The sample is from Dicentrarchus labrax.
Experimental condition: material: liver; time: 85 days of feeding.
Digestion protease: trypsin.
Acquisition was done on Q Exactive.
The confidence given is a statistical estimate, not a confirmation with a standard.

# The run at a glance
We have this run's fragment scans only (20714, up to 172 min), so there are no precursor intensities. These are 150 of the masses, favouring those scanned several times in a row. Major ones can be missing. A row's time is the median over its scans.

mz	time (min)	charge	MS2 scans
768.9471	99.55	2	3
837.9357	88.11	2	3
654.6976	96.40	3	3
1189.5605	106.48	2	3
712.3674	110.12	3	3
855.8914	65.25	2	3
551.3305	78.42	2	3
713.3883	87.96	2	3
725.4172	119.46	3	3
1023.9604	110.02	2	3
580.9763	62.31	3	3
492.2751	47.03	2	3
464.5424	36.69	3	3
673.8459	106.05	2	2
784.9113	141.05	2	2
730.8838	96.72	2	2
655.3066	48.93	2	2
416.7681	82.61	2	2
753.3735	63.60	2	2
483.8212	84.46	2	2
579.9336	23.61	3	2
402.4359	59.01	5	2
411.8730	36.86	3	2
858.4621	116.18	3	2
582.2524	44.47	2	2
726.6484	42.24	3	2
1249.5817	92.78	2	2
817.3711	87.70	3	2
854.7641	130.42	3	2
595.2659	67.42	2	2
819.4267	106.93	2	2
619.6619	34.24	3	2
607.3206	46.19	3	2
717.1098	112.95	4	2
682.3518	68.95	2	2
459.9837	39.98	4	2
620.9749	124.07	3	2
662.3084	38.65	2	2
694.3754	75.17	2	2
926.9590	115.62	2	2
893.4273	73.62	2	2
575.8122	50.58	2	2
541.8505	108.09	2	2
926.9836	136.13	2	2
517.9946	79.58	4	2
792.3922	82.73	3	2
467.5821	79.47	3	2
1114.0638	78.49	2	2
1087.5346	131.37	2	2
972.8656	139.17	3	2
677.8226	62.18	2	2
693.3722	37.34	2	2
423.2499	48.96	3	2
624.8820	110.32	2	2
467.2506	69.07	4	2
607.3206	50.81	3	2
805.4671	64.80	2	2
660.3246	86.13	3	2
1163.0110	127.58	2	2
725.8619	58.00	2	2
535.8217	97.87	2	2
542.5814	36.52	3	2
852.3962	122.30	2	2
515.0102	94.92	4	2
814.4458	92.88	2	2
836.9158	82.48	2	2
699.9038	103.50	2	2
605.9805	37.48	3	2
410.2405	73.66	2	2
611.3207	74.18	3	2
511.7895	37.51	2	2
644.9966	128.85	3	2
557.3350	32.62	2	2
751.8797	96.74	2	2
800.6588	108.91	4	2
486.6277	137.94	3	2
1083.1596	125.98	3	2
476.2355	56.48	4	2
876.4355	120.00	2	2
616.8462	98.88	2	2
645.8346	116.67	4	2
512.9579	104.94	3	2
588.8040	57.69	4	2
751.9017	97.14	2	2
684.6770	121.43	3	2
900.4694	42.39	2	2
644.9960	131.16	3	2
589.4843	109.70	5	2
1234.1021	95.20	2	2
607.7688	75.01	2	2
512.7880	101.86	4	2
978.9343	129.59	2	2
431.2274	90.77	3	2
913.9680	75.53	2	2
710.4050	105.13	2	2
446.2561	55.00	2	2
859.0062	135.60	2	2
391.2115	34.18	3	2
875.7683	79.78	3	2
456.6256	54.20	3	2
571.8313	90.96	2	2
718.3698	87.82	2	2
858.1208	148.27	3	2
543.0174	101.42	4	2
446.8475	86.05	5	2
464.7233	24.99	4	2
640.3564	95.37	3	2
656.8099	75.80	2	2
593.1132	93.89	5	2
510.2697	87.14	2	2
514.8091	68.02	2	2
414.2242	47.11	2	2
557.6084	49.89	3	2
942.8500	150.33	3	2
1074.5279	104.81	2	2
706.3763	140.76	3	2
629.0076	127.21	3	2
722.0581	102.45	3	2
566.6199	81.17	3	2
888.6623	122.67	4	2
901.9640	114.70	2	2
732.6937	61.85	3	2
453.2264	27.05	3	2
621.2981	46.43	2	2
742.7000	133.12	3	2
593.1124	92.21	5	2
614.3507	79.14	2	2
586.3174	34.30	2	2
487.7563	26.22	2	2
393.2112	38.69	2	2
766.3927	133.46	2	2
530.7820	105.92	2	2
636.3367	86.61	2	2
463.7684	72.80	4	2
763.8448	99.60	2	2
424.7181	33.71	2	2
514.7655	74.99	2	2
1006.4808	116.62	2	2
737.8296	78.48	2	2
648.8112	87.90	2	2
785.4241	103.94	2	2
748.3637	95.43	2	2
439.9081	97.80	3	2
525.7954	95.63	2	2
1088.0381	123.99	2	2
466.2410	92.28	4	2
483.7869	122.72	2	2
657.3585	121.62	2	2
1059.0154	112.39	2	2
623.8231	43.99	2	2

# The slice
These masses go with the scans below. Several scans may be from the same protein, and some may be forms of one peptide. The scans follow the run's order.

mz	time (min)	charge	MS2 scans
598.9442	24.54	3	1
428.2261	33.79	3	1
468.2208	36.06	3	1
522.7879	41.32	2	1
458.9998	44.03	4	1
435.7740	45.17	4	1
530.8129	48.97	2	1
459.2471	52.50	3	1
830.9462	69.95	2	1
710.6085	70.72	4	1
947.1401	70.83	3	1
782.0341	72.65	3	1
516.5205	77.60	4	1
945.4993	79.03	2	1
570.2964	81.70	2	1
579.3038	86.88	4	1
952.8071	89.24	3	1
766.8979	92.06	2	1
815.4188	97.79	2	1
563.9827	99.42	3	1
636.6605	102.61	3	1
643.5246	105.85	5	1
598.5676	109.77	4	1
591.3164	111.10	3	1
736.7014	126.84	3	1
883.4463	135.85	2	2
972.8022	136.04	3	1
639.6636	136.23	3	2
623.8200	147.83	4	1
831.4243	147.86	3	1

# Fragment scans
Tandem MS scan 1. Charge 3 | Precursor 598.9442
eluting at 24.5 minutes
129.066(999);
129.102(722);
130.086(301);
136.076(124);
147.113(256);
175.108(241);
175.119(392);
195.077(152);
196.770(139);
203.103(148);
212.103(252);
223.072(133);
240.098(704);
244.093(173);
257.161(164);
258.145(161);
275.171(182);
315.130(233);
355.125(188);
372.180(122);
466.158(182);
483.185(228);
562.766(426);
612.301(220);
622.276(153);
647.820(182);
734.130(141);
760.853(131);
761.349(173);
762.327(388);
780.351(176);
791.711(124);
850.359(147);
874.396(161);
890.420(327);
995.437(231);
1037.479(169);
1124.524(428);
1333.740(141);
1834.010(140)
Call: EQQDAVSFKDENEQK
Probability correct: 99%
From: SKICH domain-containing protein (calcoco2, A0A8C4NZ08)
Peak identities:
m/z 147.113: y1
m/z 275.171: y2
m/z 762.327: y6
m/z 890.420: y7
m/z 1124.524: y9
m/z 562.766: y9++
m/z 612.301: y10++
m/z 647.820: y11++
m/z 129.102: y1-H2O
m/z 130.086: y1-NH3
m/z 257.161: y2-H2O
m/z 258.145: y2-NH3
m/z 760.853: y13-NH3++
m/z 240.098: b2-H2O
m/z 483.185: b4-H2O
m/z 244.093: internal QD
m/z 315.130: internal QDA
m/z 761.349: y13-NH3++ isotope

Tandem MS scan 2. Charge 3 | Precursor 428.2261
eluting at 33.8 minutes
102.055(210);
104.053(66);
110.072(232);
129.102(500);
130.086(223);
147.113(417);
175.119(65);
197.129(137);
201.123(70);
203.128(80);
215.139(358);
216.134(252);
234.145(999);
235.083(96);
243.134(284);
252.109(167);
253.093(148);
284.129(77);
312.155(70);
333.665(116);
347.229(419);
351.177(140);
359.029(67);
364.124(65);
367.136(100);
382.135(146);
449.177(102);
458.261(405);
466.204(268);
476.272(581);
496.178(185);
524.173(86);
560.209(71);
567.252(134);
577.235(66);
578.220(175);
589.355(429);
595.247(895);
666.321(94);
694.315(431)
Call: VNHDEVLEISK
Probability correct: 99%
From: Purine nucleoside phosphorylase (pnp4b, A0A8P4GNP7)
Peak identities:
m/z 147.113: y1
m/z 234.145: y2
m/z 347.229: y3
m/z 476.272: y4
m/z 589.355: y5
m/z 351.177: b3
m/z 466.204: b4
m/z 595.247: b5
m/z 694.315: b6
m/z 129.102: y1-H2O
m/z 130.086: y1-NH3
m/z 216.134: y2-H2O
m/z 458.261: y4-H2O
m/z 449.177: b4-NH3
m/z 577.235: b5-H2O
m/z 578.220: b5-NH3
m/z 567.252: a5
m/z 666.321: a6
m/z 201.123: internal IS
m/z 215.139: internal LE-CO
m/z 243.134: internal LE
m/z 252.109: internal NH
m/z 253.093: internal HD
m/z 364.124: internal HDE-H2O
m/z 367.136: internal NHD
m/z 382.135: internal HDE
m/z 496.178: internal NHDE
m/z 102.055: immonium E
m/z 110.072: immonium H

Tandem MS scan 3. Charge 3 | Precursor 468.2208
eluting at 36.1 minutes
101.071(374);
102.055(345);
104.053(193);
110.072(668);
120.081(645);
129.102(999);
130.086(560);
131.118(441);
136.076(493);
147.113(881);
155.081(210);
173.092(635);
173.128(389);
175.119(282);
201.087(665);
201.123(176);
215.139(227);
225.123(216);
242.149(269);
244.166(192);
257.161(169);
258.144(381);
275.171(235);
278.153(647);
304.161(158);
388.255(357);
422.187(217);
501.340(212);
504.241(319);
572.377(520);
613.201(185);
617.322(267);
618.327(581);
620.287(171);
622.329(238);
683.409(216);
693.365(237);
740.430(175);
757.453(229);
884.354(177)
Call: LQSLAHNMDDMK
Probability correct: 90%
From: SKICH domain-containing protein (calcoco2, A0A8C4NZ08)
Peak identities:
m/z 147.113: y1
m/z 278.153: y2
m/z 242.149: b2
m/z 129.102: y1-H2O
m/z 130.086: y1-NH3
m/z 225.123: b2-NH3
m/z 101.071: immonium Q
m/z 104.053: immonium M
m/z 110.072: immonium H
Probably co-isolated: AEAC[Carbamidomethyl]NTGQALLQK, 3+, precursor 468.57. Ions: b2 201.087, y2 275.171, y3 388.255, y4 501.340, y5 572.377, y7 757.453

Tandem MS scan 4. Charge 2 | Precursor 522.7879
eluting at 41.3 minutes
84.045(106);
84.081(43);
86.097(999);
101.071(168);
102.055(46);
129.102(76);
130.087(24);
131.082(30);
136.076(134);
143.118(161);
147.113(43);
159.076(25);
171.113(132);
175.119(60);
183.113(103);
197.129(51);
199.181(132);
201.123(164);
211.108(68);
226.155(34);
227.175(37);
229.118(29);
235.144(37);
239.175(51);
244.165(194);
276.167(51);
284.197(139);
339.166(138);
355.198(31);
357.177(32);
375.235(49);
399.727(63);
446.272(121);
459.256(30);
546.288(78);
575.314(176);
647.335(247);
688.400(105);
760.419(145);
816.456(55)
Call: EVQIEAVTR
Probability correct: 99%
From: HTH La-type RNA-binding domain-containing protein (larp1, A0A8C4F0T7)
Peak identities:
m/z 175.119: y1
m/z 276.167: y2
m/z 375.235: y3
m/z 446.272: y4
m/z 575.314: y5
m/z 688.400: y6
m/z 816.456: y7
m/z 229.118: b2
m/z 357.177: b3
m/z 399.727: y7-H2O++
m/z 211.108: b2-H2O
m/z 339.166: b3-H2O
m/z 102.055: a1
m/z 201.123: a2
m/z 84.045: immonium E-H2O
m/z 86.097: immonium L/I
m/z 101.071: immonium Q
Probably co-isolated: GLIITSSQPK, 2+, precursor 522.31. Ions: y1 147.113, b2 171.113, y2 244.165, b3 284.197, y4 459.256, y5 546.288, y6 647.335, y7 760.419

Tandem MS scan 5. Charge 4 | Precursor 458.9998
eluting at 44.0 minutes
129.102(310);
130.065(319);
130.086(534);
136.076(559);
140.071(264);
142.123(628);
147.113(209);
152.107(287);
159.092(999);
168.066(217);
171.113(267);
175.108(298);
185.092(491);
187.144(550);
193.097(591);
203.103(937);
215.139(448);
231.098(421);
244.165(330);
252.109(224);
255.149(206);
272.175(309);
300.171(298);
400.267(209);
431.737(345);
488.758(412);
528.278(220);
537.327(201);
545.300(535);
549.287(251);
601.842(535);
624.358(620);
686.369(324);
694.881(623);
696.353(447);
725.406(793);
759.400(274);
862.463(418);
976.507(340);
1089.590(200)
Call: LTTEWLLNHTSHRPK
Probability correct: 99%
From: Purine nucleoside phosphorylase (pnp4b, A0A8P4GNP7)
Peak identities:
m/z 147.113: y1
m/z 244.165: y2
m/z 400.267: y3
m/z 537.327: y4
m/z 624.358: y5
m/z 725.406: y6
m/z 862.463: y7
m/z 431.737: y7++
m/z 976.507: y8
m/z 488.758: y8++
m/z 1089.590: y9
m/z 545.300: y9++
m/z 601.842: y10++
m/z 694.881: y11++
m/z 759.400: y12++
m/z 215.139: b2
m/z 129.102: y1-H2O
m/z 130.086: y1-NH3
m/z 686.369: y11-NH3++
m/z 187.144: a2
m/z 175.108: internal TT-CO
m/z 185.092: internal TT-H2O
m/z 203.103: internal TT
m/z 231.098: internal TE
m/z 252.109: internal NH
m/z 272.175: internal WL-CO
m/z 300.171: internal WL
m/z 159.092: immonium W

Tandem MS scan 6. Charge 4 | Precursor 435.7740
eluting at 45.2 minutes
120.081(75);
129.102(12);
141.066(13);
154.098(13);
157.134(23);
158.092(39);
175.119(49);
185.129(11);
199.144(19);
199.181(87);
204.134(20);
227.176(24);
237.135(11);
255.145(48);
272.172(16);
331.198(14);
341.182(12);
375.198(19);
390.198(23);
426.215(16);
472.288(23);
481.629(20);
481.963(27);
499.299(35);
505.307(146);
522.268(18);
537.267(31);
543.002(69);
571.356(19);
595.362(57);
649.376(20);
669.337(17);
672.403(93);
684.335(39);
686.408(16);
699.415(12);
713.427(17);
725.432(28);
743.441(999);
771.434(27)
Call: LIAPRPVAGPLRPQVR
Probability correct: 90%
From: 60S ribosomal protein L13 (rpl13, A0A8C4HSP9)
Peak identities:
m/z 175.119: y1
m/z 499.299: y4
m/z 595.362: y11++
m/z 481.629: y13+++
m/z 505.307: y14+++
m/z 543.002: y15+++
m/z 227.176: b2
m/z 158.092: y1-NH3
m/z 713.427: y13-NH3++
m/z 725.432: b14-NH3++
m/z 199.181: a2
m/z 481.963: y13+++ isotope

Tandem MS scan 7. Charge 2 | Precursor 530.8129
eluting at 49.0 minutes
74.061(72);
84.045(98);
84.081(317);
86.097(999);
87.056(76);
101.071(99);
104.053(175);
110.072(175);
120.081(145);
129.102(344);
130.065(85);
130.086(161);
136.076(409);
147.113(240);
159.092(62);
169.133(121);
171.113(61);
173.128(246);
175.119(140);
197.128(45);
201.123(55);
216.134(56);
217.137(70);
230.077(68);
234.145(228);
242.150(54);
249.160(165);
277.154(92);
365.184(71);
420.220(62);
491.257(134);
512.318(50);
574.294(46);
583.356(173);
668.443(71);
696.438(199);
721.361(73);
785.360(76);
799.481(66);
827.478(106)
Call: REILAIMSK
Probability correct: 99%
From: Polyribonucleotide nucleotidyltransferase 1, mitochondrial (LOC127379393, A0A8P4GA33)
Peak identities:
m/z 147.113: y1
m/z 234.145: y2
m/z 365.184: y3
m/z 512.318: b4
m/z 583.356: b5
m/z 696.438: b6
m/z 827.478: b7
m/z 129.102: y1-H2O
m/z 130.086: y1-NH3
m/z 216.134: y2-H2O
m/z 668.443: a6
m/z 799.481: a7
m/z 84.045: immonium E-H2O
m/z 84.081: immonium K-NH3
m/z 86.097: immonium L/I
m/z 104.053: immonium M

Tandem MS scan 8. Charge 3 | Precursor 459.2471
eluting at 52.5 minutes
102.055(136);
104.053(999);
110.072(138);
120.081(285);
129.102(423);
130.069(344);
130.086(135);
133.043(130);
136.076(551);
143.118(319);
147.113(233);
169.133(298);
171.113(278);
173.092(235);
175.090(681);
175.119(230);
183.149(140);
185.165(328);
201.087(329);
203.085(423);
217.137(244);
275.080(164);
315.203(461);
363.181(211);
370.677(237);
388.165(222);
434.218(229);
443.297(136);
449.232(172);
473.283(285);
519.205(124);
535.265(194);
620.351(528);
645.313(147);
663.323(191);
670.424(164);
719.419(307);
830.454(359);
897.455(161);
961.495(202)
Call: MAVLMC[Carbamidomethyl]NLKPAK
Probability correct: 99%
From: Aminoacyl tRNA synthetase complex interacting multifunctional protein 1a (aimp1a, A0A8C4EKV3)
Peak identities:
m/z 147.113: y1
m/z 315.203: y3
m/z 443.297: y4
m/z 670.424: y6
m/z 830.454: y7
m/z 961.495: y8
m/z 203.085: b2
m/z 129.102: y1-H2O
m/z 130.086: y1-NH3
m/z 175.090: a2
m/z 388.165: internal C[Carbamidomethyl]NL
m/z 519.205: internal LMC[Carbamidomethyl]N
m/z 104.053: immonium M
m/z 133.043: immonium C(cam)

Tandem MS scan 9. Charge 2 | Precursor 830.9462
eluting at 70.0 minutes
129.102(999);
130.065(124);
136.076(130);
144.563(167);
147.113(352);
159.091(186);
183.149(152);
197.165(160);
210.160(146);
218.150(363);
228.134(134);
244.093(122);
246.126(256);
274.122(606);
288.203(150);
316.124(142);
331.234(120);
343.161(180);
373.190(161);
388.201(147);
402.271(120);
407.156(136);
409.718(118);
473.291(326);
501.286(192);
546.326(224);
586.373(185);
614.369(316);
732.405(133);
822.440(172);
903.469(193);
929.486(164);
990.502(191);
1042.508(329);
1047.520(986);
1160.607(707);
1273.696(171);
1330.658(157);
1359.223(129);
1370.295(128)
Call: KIC[Carbamidomethyl]VIGSGNWGSAIAK
Probability correct: 99%
From: Glycerol-3-phosphate dehydrogenase [NAD(+)] (GPD1, E6ZF31)
Peak identities:
m/z 147.113: y1
m/z 218.150: y2
m/z 331.234: y3
m/z 402.271: y4
m/z 546.326: y6
m/z 732.405: y7
m/z 903.469: y9
m/z 990.502: y10
m/z 1047.520: y11
m/z 1160.607: y12
m/z 501.286: b4
m/z 614.369: b5
m/z 929.486: b9
m/z 1330.658: b13
m/z 129.102: y1-H2O
m/z 473.291: a4
m/z 586.373: a5
m/z 822.440: precursor-NH3++
m/z 246.126: internal IC[Carbamidomethyl]-CO
m/z 274.122: internal IC[Carbamidomethyl]
m/z 316.124: internal GSGN
m/z 373.190: internal IC[Carbamidomethyl]V
m/z 159.091: immonium W

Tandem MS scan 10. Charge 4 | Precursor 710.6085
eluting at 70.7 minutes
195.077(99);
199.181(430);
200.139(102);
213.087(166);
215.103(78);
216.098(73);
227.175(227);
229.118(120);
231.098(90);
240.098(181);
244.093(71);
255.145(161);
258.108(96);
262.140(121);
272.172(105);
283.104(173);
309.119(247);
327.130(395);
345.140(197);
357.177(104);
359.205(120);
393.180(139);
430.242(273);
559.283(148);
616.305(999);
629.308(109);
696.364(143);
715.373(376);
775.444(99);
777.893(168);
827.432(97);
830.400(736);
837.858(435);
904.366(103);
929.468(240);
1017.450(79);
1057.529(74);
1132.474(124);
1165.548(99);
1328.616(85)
Call: IITAEKHPDADSLYVEQVDVGEASPR
Probability correct: 99%
From: Aminoacyl tRNA synthetase complex interacting multifunctional protein 1a (aimp1a, A0A8C4EKV3)
Peak identities:
m/z 272.172: y2
m/z 359.205: y3
m/z 430.242: y4
m/z 559.283: y5
m/z 616.305: y6
m/z 715.373: y7
m/z 830.400: y8
m/z 929.468: y9
m/z 1057.529: y10
m/z 227.175: b2
m/z 696.364: b13++
m/z 777.893: b14++
m/z 827.432: b15++
m/z 255.145: y2-NH3
m/z 775.444: b7-H2O
m/z 199.181: a2
m/z 213.087: internal PD
m/z 215.103: internal VD
m/z 229.118: internal VE
m/z 240.098: internal EQ-H2O
m/z 258.108: internal EQ
m/z 345.140: internal GEAS
m/z 357.177: internal VEQ

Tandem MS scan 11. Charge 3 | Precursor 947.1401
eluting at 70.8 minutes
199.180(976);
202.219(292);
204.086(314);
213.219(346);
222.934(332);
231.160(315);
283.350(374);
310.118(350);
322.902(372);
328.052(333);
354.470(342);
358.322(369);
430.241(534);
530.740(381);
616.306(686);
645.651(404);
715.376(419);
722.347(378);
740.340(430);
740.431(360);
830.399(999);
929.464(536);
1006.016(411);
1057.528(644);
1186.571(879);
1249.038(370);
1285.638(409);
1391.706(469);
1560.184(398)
Same neutral mass as scan 10, at another charge and at about the same time. The peaks in common include scan 10's y4, y6, y7, y8, y9 and y10.
Call: IITAEKHPDADSLYVEQVDVGEASPR
Probability correct: 90%
From: Aminoacyl tRNA synthetase complex interacting multifunctional protein 1a (aimp1a, A0A8C4EKV3)
Peak identities:
m/z 430.241: y4
m/z 616.306: y6
m/z 715.376: y7
m/z 830.399: y8
m/z 929.464: y9
m/z 1057.528: y10
m/z 1186.571: y11
m/z 1285.638: y12
m/z 1391.706: b13
m/z 199.180: a2

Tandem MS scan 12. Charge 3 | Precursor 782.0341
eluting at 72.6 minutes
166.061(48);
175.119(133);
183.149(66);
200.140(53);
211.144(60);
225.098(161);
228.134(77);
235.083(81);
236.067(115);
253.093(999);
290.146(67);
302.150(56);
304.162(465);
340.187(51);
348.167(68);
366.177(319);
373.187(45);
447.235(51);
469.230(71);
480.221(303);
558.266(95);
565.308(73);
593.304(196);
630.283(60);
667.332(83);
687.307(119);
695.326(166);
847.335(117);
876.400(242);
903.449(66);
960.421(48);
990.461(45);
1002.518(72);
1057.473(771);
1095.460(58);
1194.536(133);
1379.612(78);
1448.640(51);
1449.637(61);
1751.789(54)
Call: DHINLPGFAGQHPLC[Carbamidomethyl]GPNDER
Probability correct: 99%
From: Purine nucleoside phosphorylase (pnp4b, A0A8P4GNP7)
Peak identities:
m/z 175.119: y1
m/z 304.162: y2
m/z 630.283: y5
m/z 687.307: y6
m/z 847.335: y7
m/z 960.421: y8
m/z 1057.473: y9
m/z 1194.536: y10
m/z 1379.612: y12
m/z 1751.789: y16
m/z 876.400: y16++
m/z 253.093: b2
m/z 366.177: b3
m/z 480.221: b4
m/z 593.304: b5
m/z 235.083: b2-H2O
m/z 348.167: b3-H2O
m/z 225.098: a2
m/z 565.308: a5
m/z 183.149: internal LP-CO
m/z 200.140: internal IN-CO
m/z 211.144: internal LP
m/z 228.134: internal IN
m/z 302.150: internal PGF
m/z 373.187: internal PGFA
m/z 558.266: internal PGFAGQ

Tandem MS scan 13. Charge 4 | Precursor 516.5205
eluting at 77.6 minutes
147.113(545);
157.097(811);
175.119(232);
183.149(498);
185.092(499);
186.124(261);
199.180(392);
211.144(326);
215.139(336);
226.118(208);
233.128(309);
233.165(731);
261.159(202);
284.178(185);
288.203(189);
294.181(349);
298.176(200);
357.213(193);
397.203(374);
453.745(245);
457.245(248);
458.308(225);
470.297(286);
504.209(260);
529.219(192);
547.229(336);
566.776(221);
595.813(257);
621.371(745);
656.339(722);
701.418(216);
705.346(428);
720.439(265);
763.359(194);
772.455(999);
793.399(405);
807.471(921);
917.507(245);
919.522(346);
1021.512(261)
Call: SPLLKDPYQDIHAQYFK
Probability correct: 99%
From: Phosphoglucomutase 2 (pgm2, A0A8C4IV70)
Peak identities:
m/z 147.113: y1
m/z 294.181: y2
m/z 457.245: y3
m/z 656.339: y5
m/z 793.399: y6
m/z 397.203: y6++
m/z 453.745: y7++
m/z 1021.512: y8
m/z 705.346: y11++
m/z 185.092: b2
m/z 298.176: b3
m/z 566.776: y9-NH3++
m/z 157.097: a2
m/z 357.213: internal LKD
m/z 470.297: internal LLKD
m/z 504.209: internal DPYQ

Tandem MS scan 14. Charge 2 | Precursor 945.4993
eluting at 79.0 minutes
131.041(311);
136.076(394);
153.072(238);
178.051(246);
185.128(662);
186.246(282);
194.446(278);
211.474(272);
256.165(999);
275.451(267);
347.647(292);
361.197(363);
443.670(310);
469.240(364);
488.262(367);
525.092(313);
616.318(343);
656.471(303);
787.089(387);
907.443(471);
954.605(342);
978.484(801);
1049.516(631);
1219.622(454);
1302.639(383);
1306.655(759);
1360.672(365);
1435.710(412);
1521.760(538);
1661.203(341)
Call: LAALSGASAVAAGAYGAHGFK
Probability correct: 99%
From: Transmembrane protein 256 (tmem256, A0A8P4FV74)
Peak identities:
m/z 488.262: y4
m/z 616.318: y6
m/z 907.443: y9
m/z 978.484: y10
m/z 1049.516: y11
m/z 1219.622: y13
m/z 1306.655: y14
m/z 1521.760: y17
m/z 185.128: b2
m/z 256.165: b3
m/z 1360.672: y15-NH3
m/z 136.076: immonium Y

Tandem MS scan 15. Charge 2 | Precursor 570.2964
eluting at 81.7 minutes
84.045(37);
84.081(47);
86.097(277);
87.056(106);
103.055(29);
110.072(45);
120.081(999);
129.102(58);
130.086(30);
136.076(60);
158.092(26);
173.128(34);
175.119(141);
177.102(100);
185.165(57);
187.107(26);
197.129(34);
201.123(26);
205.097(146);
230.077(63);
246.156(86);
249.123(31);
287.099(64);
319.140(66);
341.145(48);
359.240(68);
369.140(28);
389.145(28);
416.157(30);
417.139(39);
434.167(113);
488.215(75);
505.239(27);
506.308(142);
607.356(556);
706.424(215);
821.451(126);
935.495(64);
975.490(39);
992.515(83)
Call: FGNDVTFLAR
Probability correct: 99%
From: Nuclear protein localization protein 4 homolog (nploc4, A0A8P4FZC7)
Peak identities:
m/z 175.119: y1
m/z 246.156: y2
m/z 359.240: y3
m/z 506.308: y4
m/z 607.356: y5
m/z 706.424: y6
m/z 821.451: y7
m/z 935.495: y8
m/z 992.515: y9
m/z 205.097: b2
m/z 319.140: b3
m/z 434.167: b4
m/z 158.092: y1-NH3
m/z 975.490: y9-NH3
m/z 416.157: b4-H2O
m/z 417.139: b4-NH3
m/z 177.102: a2
m/z 173.128: internal VT-CO
m/z 201.123: internal VT
m/z 230.077: internal ND
m/z 249.123: internal TF
m/z 287.099: internal GND
m/z 86.097: immonium L/I
m/z 87.056: immonium N
m/z 120.081: immonium F

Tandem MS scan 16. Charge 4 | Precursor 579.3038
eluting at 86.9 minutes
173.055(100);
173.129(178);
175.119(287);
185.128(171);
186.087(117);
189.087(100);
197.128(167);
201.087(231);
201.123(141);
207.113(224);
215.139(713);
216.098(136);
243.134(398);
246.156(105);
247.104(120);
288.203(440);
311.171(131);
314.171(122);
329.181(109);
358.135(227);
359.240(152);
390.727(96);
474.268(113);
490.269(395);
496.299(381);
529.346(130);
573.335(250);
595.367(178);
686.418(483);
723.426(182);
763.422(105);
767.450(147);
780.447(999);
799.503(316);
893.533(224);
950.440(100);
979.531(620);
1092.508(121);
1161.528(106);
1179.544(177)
Call: LESFEDRPFAAASIGQVHLAR
Probability correct: 90%
From: Atypical kinase COQ8A, mitochondrial (coq8aa, A0A8C4E9I2)
Peak identities:
m/z 175.119: y1
m/z 246.156: y2
m/z 359.240: y3
m/z 496.299: y4
m/z 595.367: y5
m/z 723.426: y6
m/z 780.447: y7
m/z 390.727: y7++
m/z 893.533: y8
m/z 243.134: b2
m/z 763.422: y7-NH3
m/z 215.139: a2
m/z 173.129: internal SI-CO
m/z 185.128: internal LA
m/z 186.087: internal GQ
m/z 201.123: internal SI
m/z 329.181: internal ASIG

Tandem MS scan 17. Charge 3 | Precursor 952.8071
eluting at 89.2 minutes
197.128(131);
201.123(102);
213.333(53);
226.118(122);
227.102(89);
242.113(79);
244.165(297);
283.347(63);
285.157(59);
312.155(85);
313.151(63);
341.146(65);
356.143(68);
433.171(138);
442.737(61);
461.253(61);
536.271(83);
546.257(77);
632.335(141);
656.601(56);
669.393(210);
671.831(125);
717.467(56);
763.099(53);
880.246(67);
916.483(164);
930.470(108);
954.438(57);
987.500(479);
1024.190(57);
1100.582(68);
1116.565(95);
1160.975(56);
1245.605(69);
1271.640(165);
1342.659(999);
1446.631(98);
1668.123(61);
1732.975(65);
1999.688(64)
Call: TASVSSNASPSEGTPVLGNIGC[Carbamidomethyl]TPQSLPK
Probability correct: 90%
From: HTH La-type RNA-binding domain-containing protein (larp1, A0A8C4F0T7)
Peak identities:
m/z 244.165: y2
m/z 669.393: y6
m/z 930.470: y8
m/z 987.500: y9
m/z 1100.582: y10
m/z 1271.640: y12
m/z 1342.659: y27++
m/z 242.113: b3-H2O
m/z 197.128: internal PV
m/z 201.123: internal SL
m/z 226.118: internal PQ
m/z 285.157: internal LGN
m/z 313.151: internal PQS

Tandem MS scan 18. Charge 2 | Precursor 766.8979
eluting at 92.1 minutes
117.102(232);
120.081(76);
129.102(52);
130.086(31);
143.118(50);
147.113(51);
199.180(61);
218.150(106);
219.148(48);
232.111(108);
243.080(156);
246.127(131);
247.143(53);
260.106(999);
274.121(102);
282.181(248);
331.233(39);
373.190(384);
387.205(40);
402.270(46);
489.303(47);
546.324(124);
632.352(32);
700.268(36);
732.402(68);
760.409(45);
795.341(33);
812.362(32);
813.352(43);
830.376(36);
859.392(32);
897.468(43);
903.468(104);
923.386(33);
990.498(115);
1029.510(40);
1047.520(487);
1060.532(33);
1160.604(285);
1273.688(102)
Compared with scan 9, the neutral mass is about 128.10 Da lighter. Shared peaks include that scan's y3, y4, y6, y7, y9, y10, y11 and y12. Moved by the same mass: that scan's b4 to 373.190 (b3 here).
Call: IC[Carbamidomethyl]VIGSGNWGSAIAK
Probability correct: 99%
From: Glycerol-3-phosphate dehydrogenase [NAD(+)] (GPD1, E6ZF31)
Peak identities:
m/z 147.113: y1
m/z 218.150: y2
m/z 331.233: y3
m/z 402.270: y4
m/z 489.303: y5
m/z 546.324: y6
m/z 732.402: y7
m/z 903.468: y9
m/z 990.498: y10
m/z 1047.520: y11
m/z 1160.604: y12
m/z 274.121: b2
m/z 373.190: b3
m/z 129.102: y1-H2O
m/z 130.086: y1-NH3
m/z 1029.510: y11-H2O
m/z 246.127: a2
m/z 232.111: internal C[Carbamidomethyl]V-CO
m/z 260.106: internal C[Carbamidomethyl]V

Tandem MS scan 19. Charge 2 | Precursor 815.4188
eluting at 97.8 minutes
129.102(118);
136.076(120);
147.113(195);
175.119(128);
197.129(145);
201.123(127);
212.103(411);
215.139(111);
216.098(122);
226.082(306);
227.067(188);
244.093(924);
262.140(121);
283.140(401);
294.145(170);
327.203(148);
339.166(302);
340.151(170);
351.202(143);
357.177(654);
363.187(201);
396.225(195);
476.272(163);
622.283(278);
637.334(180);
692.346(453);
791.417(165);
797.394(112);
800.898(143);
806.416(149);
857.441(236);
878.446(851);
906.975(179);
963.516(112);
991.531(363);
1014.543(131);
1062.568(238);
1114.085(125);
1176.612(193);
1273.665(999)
Call: QDLPNALSVSELTDK
Probability correct: 99%
From: a variant or close relative of ADP-ribosylation factor (arf2b, A0A8P4G0C7)
Peak identities:
m/z 147.113: y1
m/z 262.140: y2
m/z 363.187: y3
m/z 476.272: y4
m/z 692.346: y6
m/z 791.417: y7
m/z 878.446: y8
m/z 991.531: y9
m/z 1062.568: y10
m/z 1176.612: y11
m/z 1273.665: y12
m/z 637.334: y12++
m/z 244.093: b2
m/z 357.177: b3
m/z 129.102: y1-H2O
m/z 226.082: b2-H2O
m/z 227.067: b2-NH3
m/z 339.166: b3-H2O
m/z 340.151: b3-NH3
m/z 622.283: b6-NH3
m/z 216.098: a2
m/z 806.416: precursor-H2O++
m/z 197.129: internal LT-H2O
m/z 201.123: internal LS
m/z 212.103: internal PN
m/z 215.139: internal LT
m/z 283.140: internal PNA
m/z 396.225: internal LPNA

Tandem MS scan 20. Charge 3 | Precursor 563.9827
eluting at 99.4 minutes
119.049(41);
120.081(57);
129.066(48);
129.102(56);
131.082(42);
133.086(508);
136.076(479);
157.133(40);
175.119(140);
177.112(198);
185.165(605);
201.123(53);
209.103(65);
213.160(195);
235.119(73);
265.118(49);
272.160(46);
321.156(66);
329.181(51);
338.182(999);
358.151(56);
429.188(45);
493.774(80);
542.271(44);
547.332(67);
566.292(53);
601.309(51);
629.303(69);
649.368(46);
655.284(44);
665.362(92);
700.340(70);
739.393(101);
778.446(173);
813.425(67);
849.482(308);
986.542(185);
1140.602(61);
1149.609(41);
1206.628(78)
Call: VLSALGYHALVLDYR
Probability correct: 99%
From: Si:ch211-117n7.6 (si:ch211-117n7.7, A0A8P4KLV3)
Peak identities:
m/z 175.119: y1
m/z 338.182: y2
m/z 566.292: y4
m/z 665.362: y5
m/z 778.446: y6
m/z 849.482: y7
m/z 986.542: y8
m/z 493.774: y8++
m/z 1149.609: y9
m/z 1206.628: y10
m/z 739.393: y13++
m/z 213.160: b2
m/z 321.156: y2-NH3
m/z 185.165: a2
m/z 201.123: internal LS
m/z 209.103: internal HA
m/z 272.160: internal LSA
m/z 329.181: internal SALG
m/z 358.151: internal GYH
m/z 429.188: internal GYHA
m/z 136.076: immonium Y

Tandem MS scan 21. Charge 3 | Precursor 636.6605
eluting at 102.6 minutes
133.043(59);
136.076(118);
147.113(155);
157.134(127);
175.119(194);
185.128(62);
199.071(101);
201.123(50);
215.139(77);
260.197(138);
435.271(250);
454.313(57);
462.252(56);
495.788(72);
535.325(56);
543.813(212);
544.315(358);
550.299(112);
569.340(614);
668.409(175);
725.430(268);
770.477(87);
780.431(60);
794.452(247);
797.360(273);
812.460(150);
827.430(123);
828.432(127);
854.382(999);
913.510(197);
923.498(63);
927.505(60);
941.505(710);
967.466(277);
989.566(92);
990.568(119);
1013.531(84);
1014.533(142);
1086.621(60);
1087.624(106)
Call: RLALDVGSELGC[Carbamidomethyl]SDFIR
Probability correct: 99%
From: Purine nucleoside phosphorylase (pnp4b, A0A8P4GNP7)
Peak identities:
m/z 175.119: y1
m/z 435.271: y3
m/z 550.299: y4
m/z 797.360: y6
m/z 854.382: y7
m/z 967.466: y8
m/z 454.313: b4
m/z 569.340: b5
m/z 668.409: b6
m/z 725.430: b7
m/z 812.460: b8
m/z 941.505: b9
m/z 794.452: b8-H2O
m/z 923.498: b9-H2O
m/z 462.252: b9-H2O++
m/z 913.510: a9
m/z 157.134: internal LA-CO
m/z 185.128: internal LA
m/z 133.043: immonium C(cam)

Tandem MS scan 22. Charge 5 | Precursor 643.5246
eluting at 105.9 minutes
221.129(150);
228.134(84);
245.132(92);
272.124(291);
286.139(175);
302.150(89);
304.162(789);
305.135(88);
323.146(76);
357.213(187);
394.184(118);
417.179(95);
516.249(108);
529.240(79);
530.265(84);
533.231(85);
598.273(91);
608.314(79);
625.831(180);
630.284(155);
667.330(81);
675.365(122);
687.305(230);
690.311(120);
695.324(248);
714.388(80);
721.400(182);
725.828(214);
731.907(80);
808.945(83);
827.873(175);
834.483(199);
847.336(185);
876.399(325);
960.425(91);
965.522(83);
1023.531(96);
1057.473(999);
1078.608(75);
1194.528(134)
Compared with scan 12, this peptide measures about 869.51 Da heavier. Recurring here: scan 12's y2, y5, y6, y7, y8, y9, y10 and y16++.
Call: VGDIMLIKDHINLPGFAGQHPLC[Carbamidomethyl]GPNDER
Probability correct: 99%
From: Purine nucleoside phosphorylase (pnp4b, A0A8P4GNP7)
Peak identities:
m/z 304.162: y2
m/z 533.231: y4
m/z 630.284: y5
m/z 687.305: y6
m/z 847.336: y7
m/z 960.425: y8
m/z 1057.473: y9
m/z 529.240: y9++
m/z 1194.528: y10
m/z 690.311: y12++
m/z 725.828: y13++
m/z 827.873: y15++
m/z 876.399: y16++
m/z 272.124: b3
m/z 516.249: b5
m/z 675.365: b12++
m/z 731.907: b13++
m/z 808.945: b15++
m/z 228.134: internal IN
m/z 245.132: internal IM
m/z 286.139: internal GDI
m/z 302.150: internal PGF
m/z 323.146: internal GQH
m/z 357.213: internal IKD
m/z 394.184: internal AGQH
m/z 417.179: internal GDIM

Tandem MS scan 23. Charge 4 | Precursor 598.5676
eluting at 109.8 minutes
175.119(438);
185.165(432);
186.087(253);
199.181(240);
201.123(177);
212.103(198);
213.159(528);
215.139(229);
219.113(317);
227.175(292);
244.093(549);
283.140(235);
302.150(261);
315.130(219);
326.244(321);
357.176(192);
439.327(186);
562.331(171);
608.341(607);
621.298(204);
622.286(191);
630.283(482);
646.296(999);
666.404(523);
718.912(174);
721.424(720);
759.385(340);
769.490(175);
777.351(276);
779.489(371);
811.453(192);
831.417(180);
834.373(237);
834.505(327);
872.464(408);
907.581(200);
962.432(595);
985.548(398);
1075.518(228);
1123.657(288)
Call: QDLPNAMNAAEITDKLGLHALR
Probability correct: 90%
From: ADP-ribosylation factor (arf2b, A0A8P4G0C7)
Peak identities:
m/z 175.119: y1
m/z 666.404: y6
m/z 779.489: y7
m/z 907.581: y8
m/z 1123.657: y10
m/z 562.331: y10++
m/z 718.912: y13++
m/z 811.453: y15++
m/z 244.093: b2
m/z 357.176: b3
m/z 621.298: b6-H2O
m/z 622.286: b6-NH3
m/z 283.140: internal PNA

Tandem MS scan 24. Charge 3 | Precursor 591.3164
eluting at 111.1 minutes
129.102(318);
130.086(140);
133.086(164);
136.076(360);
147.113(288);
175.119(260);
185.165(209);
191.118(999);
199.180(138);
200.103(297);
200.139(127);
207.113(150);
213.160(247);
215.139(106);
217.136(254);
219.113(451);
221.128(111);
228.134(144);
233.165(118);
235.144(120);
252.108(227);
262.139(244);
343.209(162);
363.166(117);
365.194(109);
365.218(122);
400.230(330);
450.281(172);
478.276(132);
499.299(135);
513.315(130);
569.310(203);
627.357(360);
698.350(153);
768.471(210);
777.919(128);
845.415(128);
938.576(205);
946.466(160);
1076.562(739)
Call: AQYVLPDGSTLNIGPAR
Probability correct: 90%
From: Beta-centractin (actr1b, A0A8P4K144)
Peak identities:
m/z 175.119: y1
m/z 343.209: y3
m/z 400.230: y4
m/z 513.315: y5
m/z 627.357: y6
m/z 200.103: b2
m/z 363.166: b3
m/z 777.919: y15-H2O++
m/z 136.076: immonium Y

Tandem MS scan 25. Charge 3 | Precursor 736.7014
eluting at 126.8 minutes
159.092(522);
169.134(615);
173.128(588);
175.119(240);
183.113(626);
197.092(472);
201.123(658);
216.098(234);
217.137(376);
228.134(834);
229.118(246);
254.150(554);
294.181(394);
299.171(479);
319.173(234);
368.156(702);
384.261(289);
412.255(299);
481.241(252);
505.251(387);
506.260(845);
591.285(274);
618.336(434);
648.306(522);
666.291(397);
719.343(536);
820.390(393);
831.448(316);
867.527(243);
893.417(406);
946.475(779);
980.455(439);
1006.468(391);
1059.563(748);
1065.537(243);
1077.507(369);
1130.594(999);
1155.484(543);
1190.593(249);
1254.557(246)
Call: LMGVETVLVTNASGGIC[Carbamidomethyl]PDFK
Probability correct: 90%
From: Purine nucleoside phosphorylase (pnp4b, A0A8P4GNP7)
Peak identities:
m/z 294.181: y2
m/z 506.260: y4
m/z 666.291: y5
m/z 893.417: y8
m/z 980.455: y9
m/z 217.137: a2

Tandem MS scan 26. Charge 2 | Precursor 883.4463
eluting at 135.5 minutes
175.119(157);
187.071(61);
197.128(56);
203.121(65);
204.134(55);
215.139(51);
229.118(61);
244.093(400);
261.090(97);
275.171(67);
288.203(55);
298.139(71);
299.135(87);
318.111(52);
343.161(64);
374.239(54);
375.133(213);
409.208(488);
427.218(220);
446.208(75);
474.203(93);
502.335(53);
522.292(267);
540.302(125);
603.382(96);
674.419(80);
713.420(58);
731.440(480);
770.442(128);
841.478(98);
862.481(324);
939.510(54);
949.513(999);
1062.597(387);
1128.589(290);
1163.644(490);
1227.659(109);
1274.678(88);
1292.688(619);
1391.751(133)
Call: not identified

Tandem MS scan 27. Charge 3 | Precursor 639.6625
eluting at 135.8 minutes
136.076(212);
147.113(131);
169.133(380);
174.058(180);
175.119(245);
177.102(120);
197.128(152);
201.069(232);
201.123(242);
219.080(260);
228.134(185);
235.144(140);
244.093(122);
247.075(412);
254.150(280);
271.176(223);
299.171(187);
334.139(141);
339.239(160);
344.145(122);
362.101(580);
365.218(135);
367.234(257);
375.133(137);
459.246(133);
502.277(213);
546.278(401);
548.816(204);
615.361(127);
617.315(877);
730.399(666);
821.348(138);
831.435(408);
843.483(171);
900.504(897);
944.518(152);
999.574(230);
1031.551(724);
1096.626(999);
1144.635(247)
Call: MDQEGFLPVGLIASFHR
Probability correct: 99%
From: HTH La-type RNA-binding domain-containing protein (larp1, A0A8C4F0T7)
Peak identities:
m/z 175.119: y1
m/z 459.246: y3
m/z 546.278: y4
m/z 617.315: y5
m/z 730.399: y6
m/z 843.483: y7
m/z 900.504: y8
m/z 999.574: y9
m/z 1096.626: y10
m/z 548.816: y10++
m/z 247.075: b2
m/z 375.133: b3
m/z 821.348: b7
m/z 219.080: a2
m/z 169.133: internal PV-CO
m/z 197.128: internal PV
m/z 244.093: internal DQ
m/z 254.150: internal PVG
m/z 334.139: internal EGF
m/z 367.234: internal LPVG

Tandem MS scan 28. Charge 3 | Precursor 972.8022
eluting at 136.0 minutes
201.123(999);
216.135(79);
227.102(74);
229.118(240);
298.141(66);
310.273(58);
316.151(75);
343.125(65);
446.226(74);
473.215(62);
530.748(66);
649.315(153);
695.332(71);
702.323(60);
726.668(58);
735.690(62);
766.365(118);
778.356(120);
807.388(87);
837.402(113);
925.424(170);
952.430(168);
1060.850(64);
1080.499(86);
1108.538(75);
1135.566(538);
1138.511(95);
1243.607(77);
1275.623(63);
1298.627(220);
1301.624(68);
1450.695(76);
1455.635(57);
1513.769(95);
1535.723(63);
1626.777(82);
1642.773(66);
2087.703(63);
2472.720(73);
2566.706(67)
Call: DLSNGTLSWAEVESKYPIFEGQETSK selected as M+1
Probability correct: 45%
Alternative assignments: DLSN[Deamidated]GTLSWAEVESKYPIFEGQETSK [40%]
A deamidated peptide is hard to tell from a heavier isotope of the unmodified one.
From: Glycine--tRNA ligase (A0A8C4FCL3)
Peak identities under the best match:
m/z 649.315: y6
m/z 778.356: y7
m/z 925.424: y8
m/z 1135.566: y10
m/z 1298.627: y11
m/z 1243.607: y22++
m/z 229.118: b2
m/z 316.151: b3
m/z 216.135: y2-H2O
m/z 446.226: y4-H2O
m/z 298.141: b3-H2O
m/z 201.123: a2

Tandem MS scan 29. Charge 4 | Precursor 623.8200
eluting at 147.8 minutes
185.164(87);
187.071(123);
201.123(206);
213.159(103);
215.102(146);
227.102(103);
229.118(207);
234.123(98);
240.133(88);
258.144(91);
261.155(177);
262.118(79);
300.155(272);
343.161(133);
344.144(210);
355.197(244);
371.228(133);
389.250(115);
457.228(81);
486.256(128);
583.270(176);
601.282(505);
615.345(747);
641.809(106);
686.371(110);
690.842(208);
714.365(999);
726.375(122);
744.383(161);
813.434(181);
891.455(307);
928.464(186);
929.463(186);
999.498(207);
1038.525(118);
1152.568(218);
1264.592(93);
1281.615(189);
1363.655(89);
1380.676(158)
Call: KELDDLVDAIVENFFEPEKNK
Probability correct: 99%
From: Phosphoglucomutase 2 (pgm2, A0A8C4IV70)
Peak identities:
m/z 261.155: y2
m/z 389.250: y3
m/z 615.345: y5
m/z 744.383: y6
m/z 891.455: y7
m/z 1038.525: y8
m/z 1152.568: y9
m/z 1281.615: y10
m/z 1380.676: y11
m/z 690.842: y11++
m/z 258.144: b2
m/z 371.228: b3
m/z 486.256: b4
m/z 601.282: b5
m/z 714.365: b6
m/z 813.434: b7
m/z 928.464: b8
m/z 999.498: b9
m/z 726.375: y6-H2O
m/z 1264.592: y10-NH3
m/z 1363.655: y11-NH3
m/z 240.133: b2-H2O
m/z 583.270: b5-H2O
m/z 686.371: a6
m/z 185.164: internal LV-CO
m/z 187.071: internal DA
m/z 201.123: internal LD-CO
m/z 213.159: internal LV
m/z 215.102: internal VD
m/z 227.102: internal EP
m/z 229.118: internal LD
m/z 234.123: internal NF-CO
m/z 262.118: internal NF
m/z 300.155: internal DAI
m/z 343.161: internal VEN
m/z 344.144: internal LDD
m/z 355.197: internal PEK
m/z 457.228: internal LDDL
m/z 929.463: b8 isotope

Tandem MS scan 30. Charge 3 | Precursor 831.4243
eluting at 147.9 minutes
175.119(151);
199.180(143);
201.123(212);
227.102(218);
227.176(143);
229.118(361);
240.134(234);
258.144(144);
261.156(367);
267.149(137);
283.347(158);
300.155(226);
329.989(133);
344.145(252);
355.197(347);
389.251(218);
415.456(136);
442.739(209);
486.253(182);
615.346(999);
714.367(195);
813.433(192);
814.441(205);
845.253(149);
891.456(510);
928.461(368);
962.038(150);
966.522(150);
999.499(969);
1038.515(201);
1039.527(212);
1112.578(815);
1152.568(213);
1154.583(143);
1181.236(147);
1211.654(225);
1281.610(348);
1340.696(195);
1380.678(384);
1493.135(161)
The same neutral mass as scan 29, in a different charge state and at about the same time. Shared peaks include scan 29's y2, y3, y5, y7, y8, y9, y10 and y11.
Call: KELDDLVDAIVENFFEPEKNK
Probability correct: 99%
From: Phosphoglucomutase 2 (pgm2, A0A8C4IV70)
Peak identities:
m/z 261.156: y2
m/z 389.251: y3
m/z 615.346: y5
m/z 891.456: y7
m/z 1038.515: y8
m/z 1152.568: y9
m/z 1281.610: y10
m/z 1380.678: y11
m/z 258.144: b2
m/z 486.253: b4
m/z 714.367: b6
m/z 813.433: b7
m/z 928.461: b8
m/z 999.499: b9
m/z 1112.578: b10
m/z 1211.654: b11
m/z 1340.696: b12
m/z 240.134: b2-H2O
m/z 201.123: internal LD-CO
m/z 227.102: internal EP
m/z 229.118: internal LD
m/z 300.155: internal DAI
m/z 344.145: internal LDD
m/z 355.197: internal PEK
m/z 1039.527: y8 isotope

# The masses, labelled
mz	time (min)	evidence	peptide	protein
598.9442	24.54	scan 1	EQQDAVSFKDENEQK	calcoco2
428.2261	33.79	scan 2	VNHDEVLEISK	pnp4b
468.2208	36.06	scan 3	LQSLAHNMDDMK	calcoco2
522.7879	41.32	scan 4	EVQIEAVTR	larp1
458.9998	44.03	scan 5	LTTEWLLNHTSHRPK	pnp4b
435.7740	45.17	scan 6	LIAPRPVAGPLRPQVR	rpl13
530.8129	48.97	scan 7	REILAIMSK	Polyribonucleotide nucleotidyltransferase 1, mitochondrial (A0A8P4GA33)
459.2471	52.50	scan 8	MAVLMC[Carbamidomethyl]NLKPAK	aimp1a
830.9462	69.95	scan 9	KIC[Carbamidomethyl]VIGSGNWGSAIAK	GPD1
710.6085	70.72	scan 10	IITAEKHPDADSLYVEQVDVGEASPR	aimp1a
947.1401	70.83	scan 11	IITAEKHPDADSLYVEQVDVGEASPR	aimp1a
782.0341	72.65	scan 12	DHINLPGFAGQHPLC[Carbamidomethyl]GPNDER	pnp4b
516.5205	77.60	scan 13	SPLLKDPYQDIHAQYFK	pgm2
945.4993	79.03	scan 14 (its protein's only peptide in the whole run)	LAALSGASAVAAGAYGAHGFK	tmem256 (rests on one peptide)
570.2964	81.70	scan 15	FGNDVTFLAR	nploc4
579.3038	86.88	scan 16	LESFEDRPFAAASIGQVHLAR	coq8aa
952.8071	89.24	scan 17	TASVSSNASPSEGTPVLGNIGC[Carbamidomethyl]TPQSLPK	larp1
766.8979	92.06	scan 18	IC[Carbamidomethyl]VIGSGNWGSAIAK	GPD1
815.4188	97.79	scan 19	QDLPNALSVSELTDK	a variant or close relative of arf2b
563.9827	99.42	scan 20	VLSALGYHALVLDYR	si:ch211-117n7.7
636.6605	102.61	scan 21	RLALDVGSELGC[Carbamidomethyl]SDFIR	pnp4b
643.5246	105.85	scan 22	VGDIMLIKDHINLPGFAGQHPLC[Carbamidomethyl]GPNDER	pnp4b
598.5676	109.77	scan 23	QDLPNAMNAAEITDKLGLHALR	arf2b
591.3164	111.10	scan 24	AQYVLPDGSTLNIGPAR	actr1b
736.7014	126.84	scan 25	LMGVETVLVTNASGGIC[Carbamidomethyl]PDFK	pnp4b
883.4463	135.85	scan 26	unlabelled	-
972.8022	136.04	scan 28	DLSNGTLSWAEVESKYPIFEGQETSK selected as M+1 (uncertain)	Glycine--tRNA ligase (A0A8C4FCL3)
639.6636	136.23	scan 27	MDQEGFLPVGLIASFHR	larp1
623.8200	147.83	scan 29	KELDDLVDAIVENFFEPEKNK	pgm2
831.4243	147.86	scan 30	KELDDLVDAIVENFFEPEKNK	pgm2

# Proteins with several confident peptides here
- Scans 1 and 3: 2 peptides of SKICH domain-containing protein (calcoco2, A0A8C4NZ08). These scans cover residues 210-224 and 376-387 of its 636 residues.
- Scans 2, 5, 12, 21, 22 and 25: 6 peptides of Purine nucleoside phosphorylase (pnp4b, A0A8P4GNP7). These scans cover residues 17-31, 110-159, 177-193 and 260-270 of its 295 residues.
- Scans 4, 17 and 27: 3 peptides of HTH La-type RNA-binding domain-containing protein (larp1, A0A8C4F0T7). These scans cover residues 181-189, 429-445 and 861-889 of its 1117 residues.
- Scans 8, 10 and 11: 2 peptides of Aminoacyl tRNA synthetase complex interacting multifunctional protein 1a (aimp1a, A0A8C4EKV3). These scans cover residues 164-189 and 208-219 of its 314 residues.
- Scans 9 and 18: 2 peptides of Glycerol-3-phosphate dehydrogenase [NAD(+)] (GPD1, E6ZF31). These scans cover residues 6-21 of its 351 residues.
- Scans 13, 29 and 30: 2 peptides of Phosphoglucomutase 2 (pgm2, A0A8C4IV70). These scans cover residues 217-233 and 589-609 of its 615 residues.
- Scans 19 and 23: 2 peptides of ADP-ribosylation factor (arf2b, A0A8P4G0C7) or of its close relatives.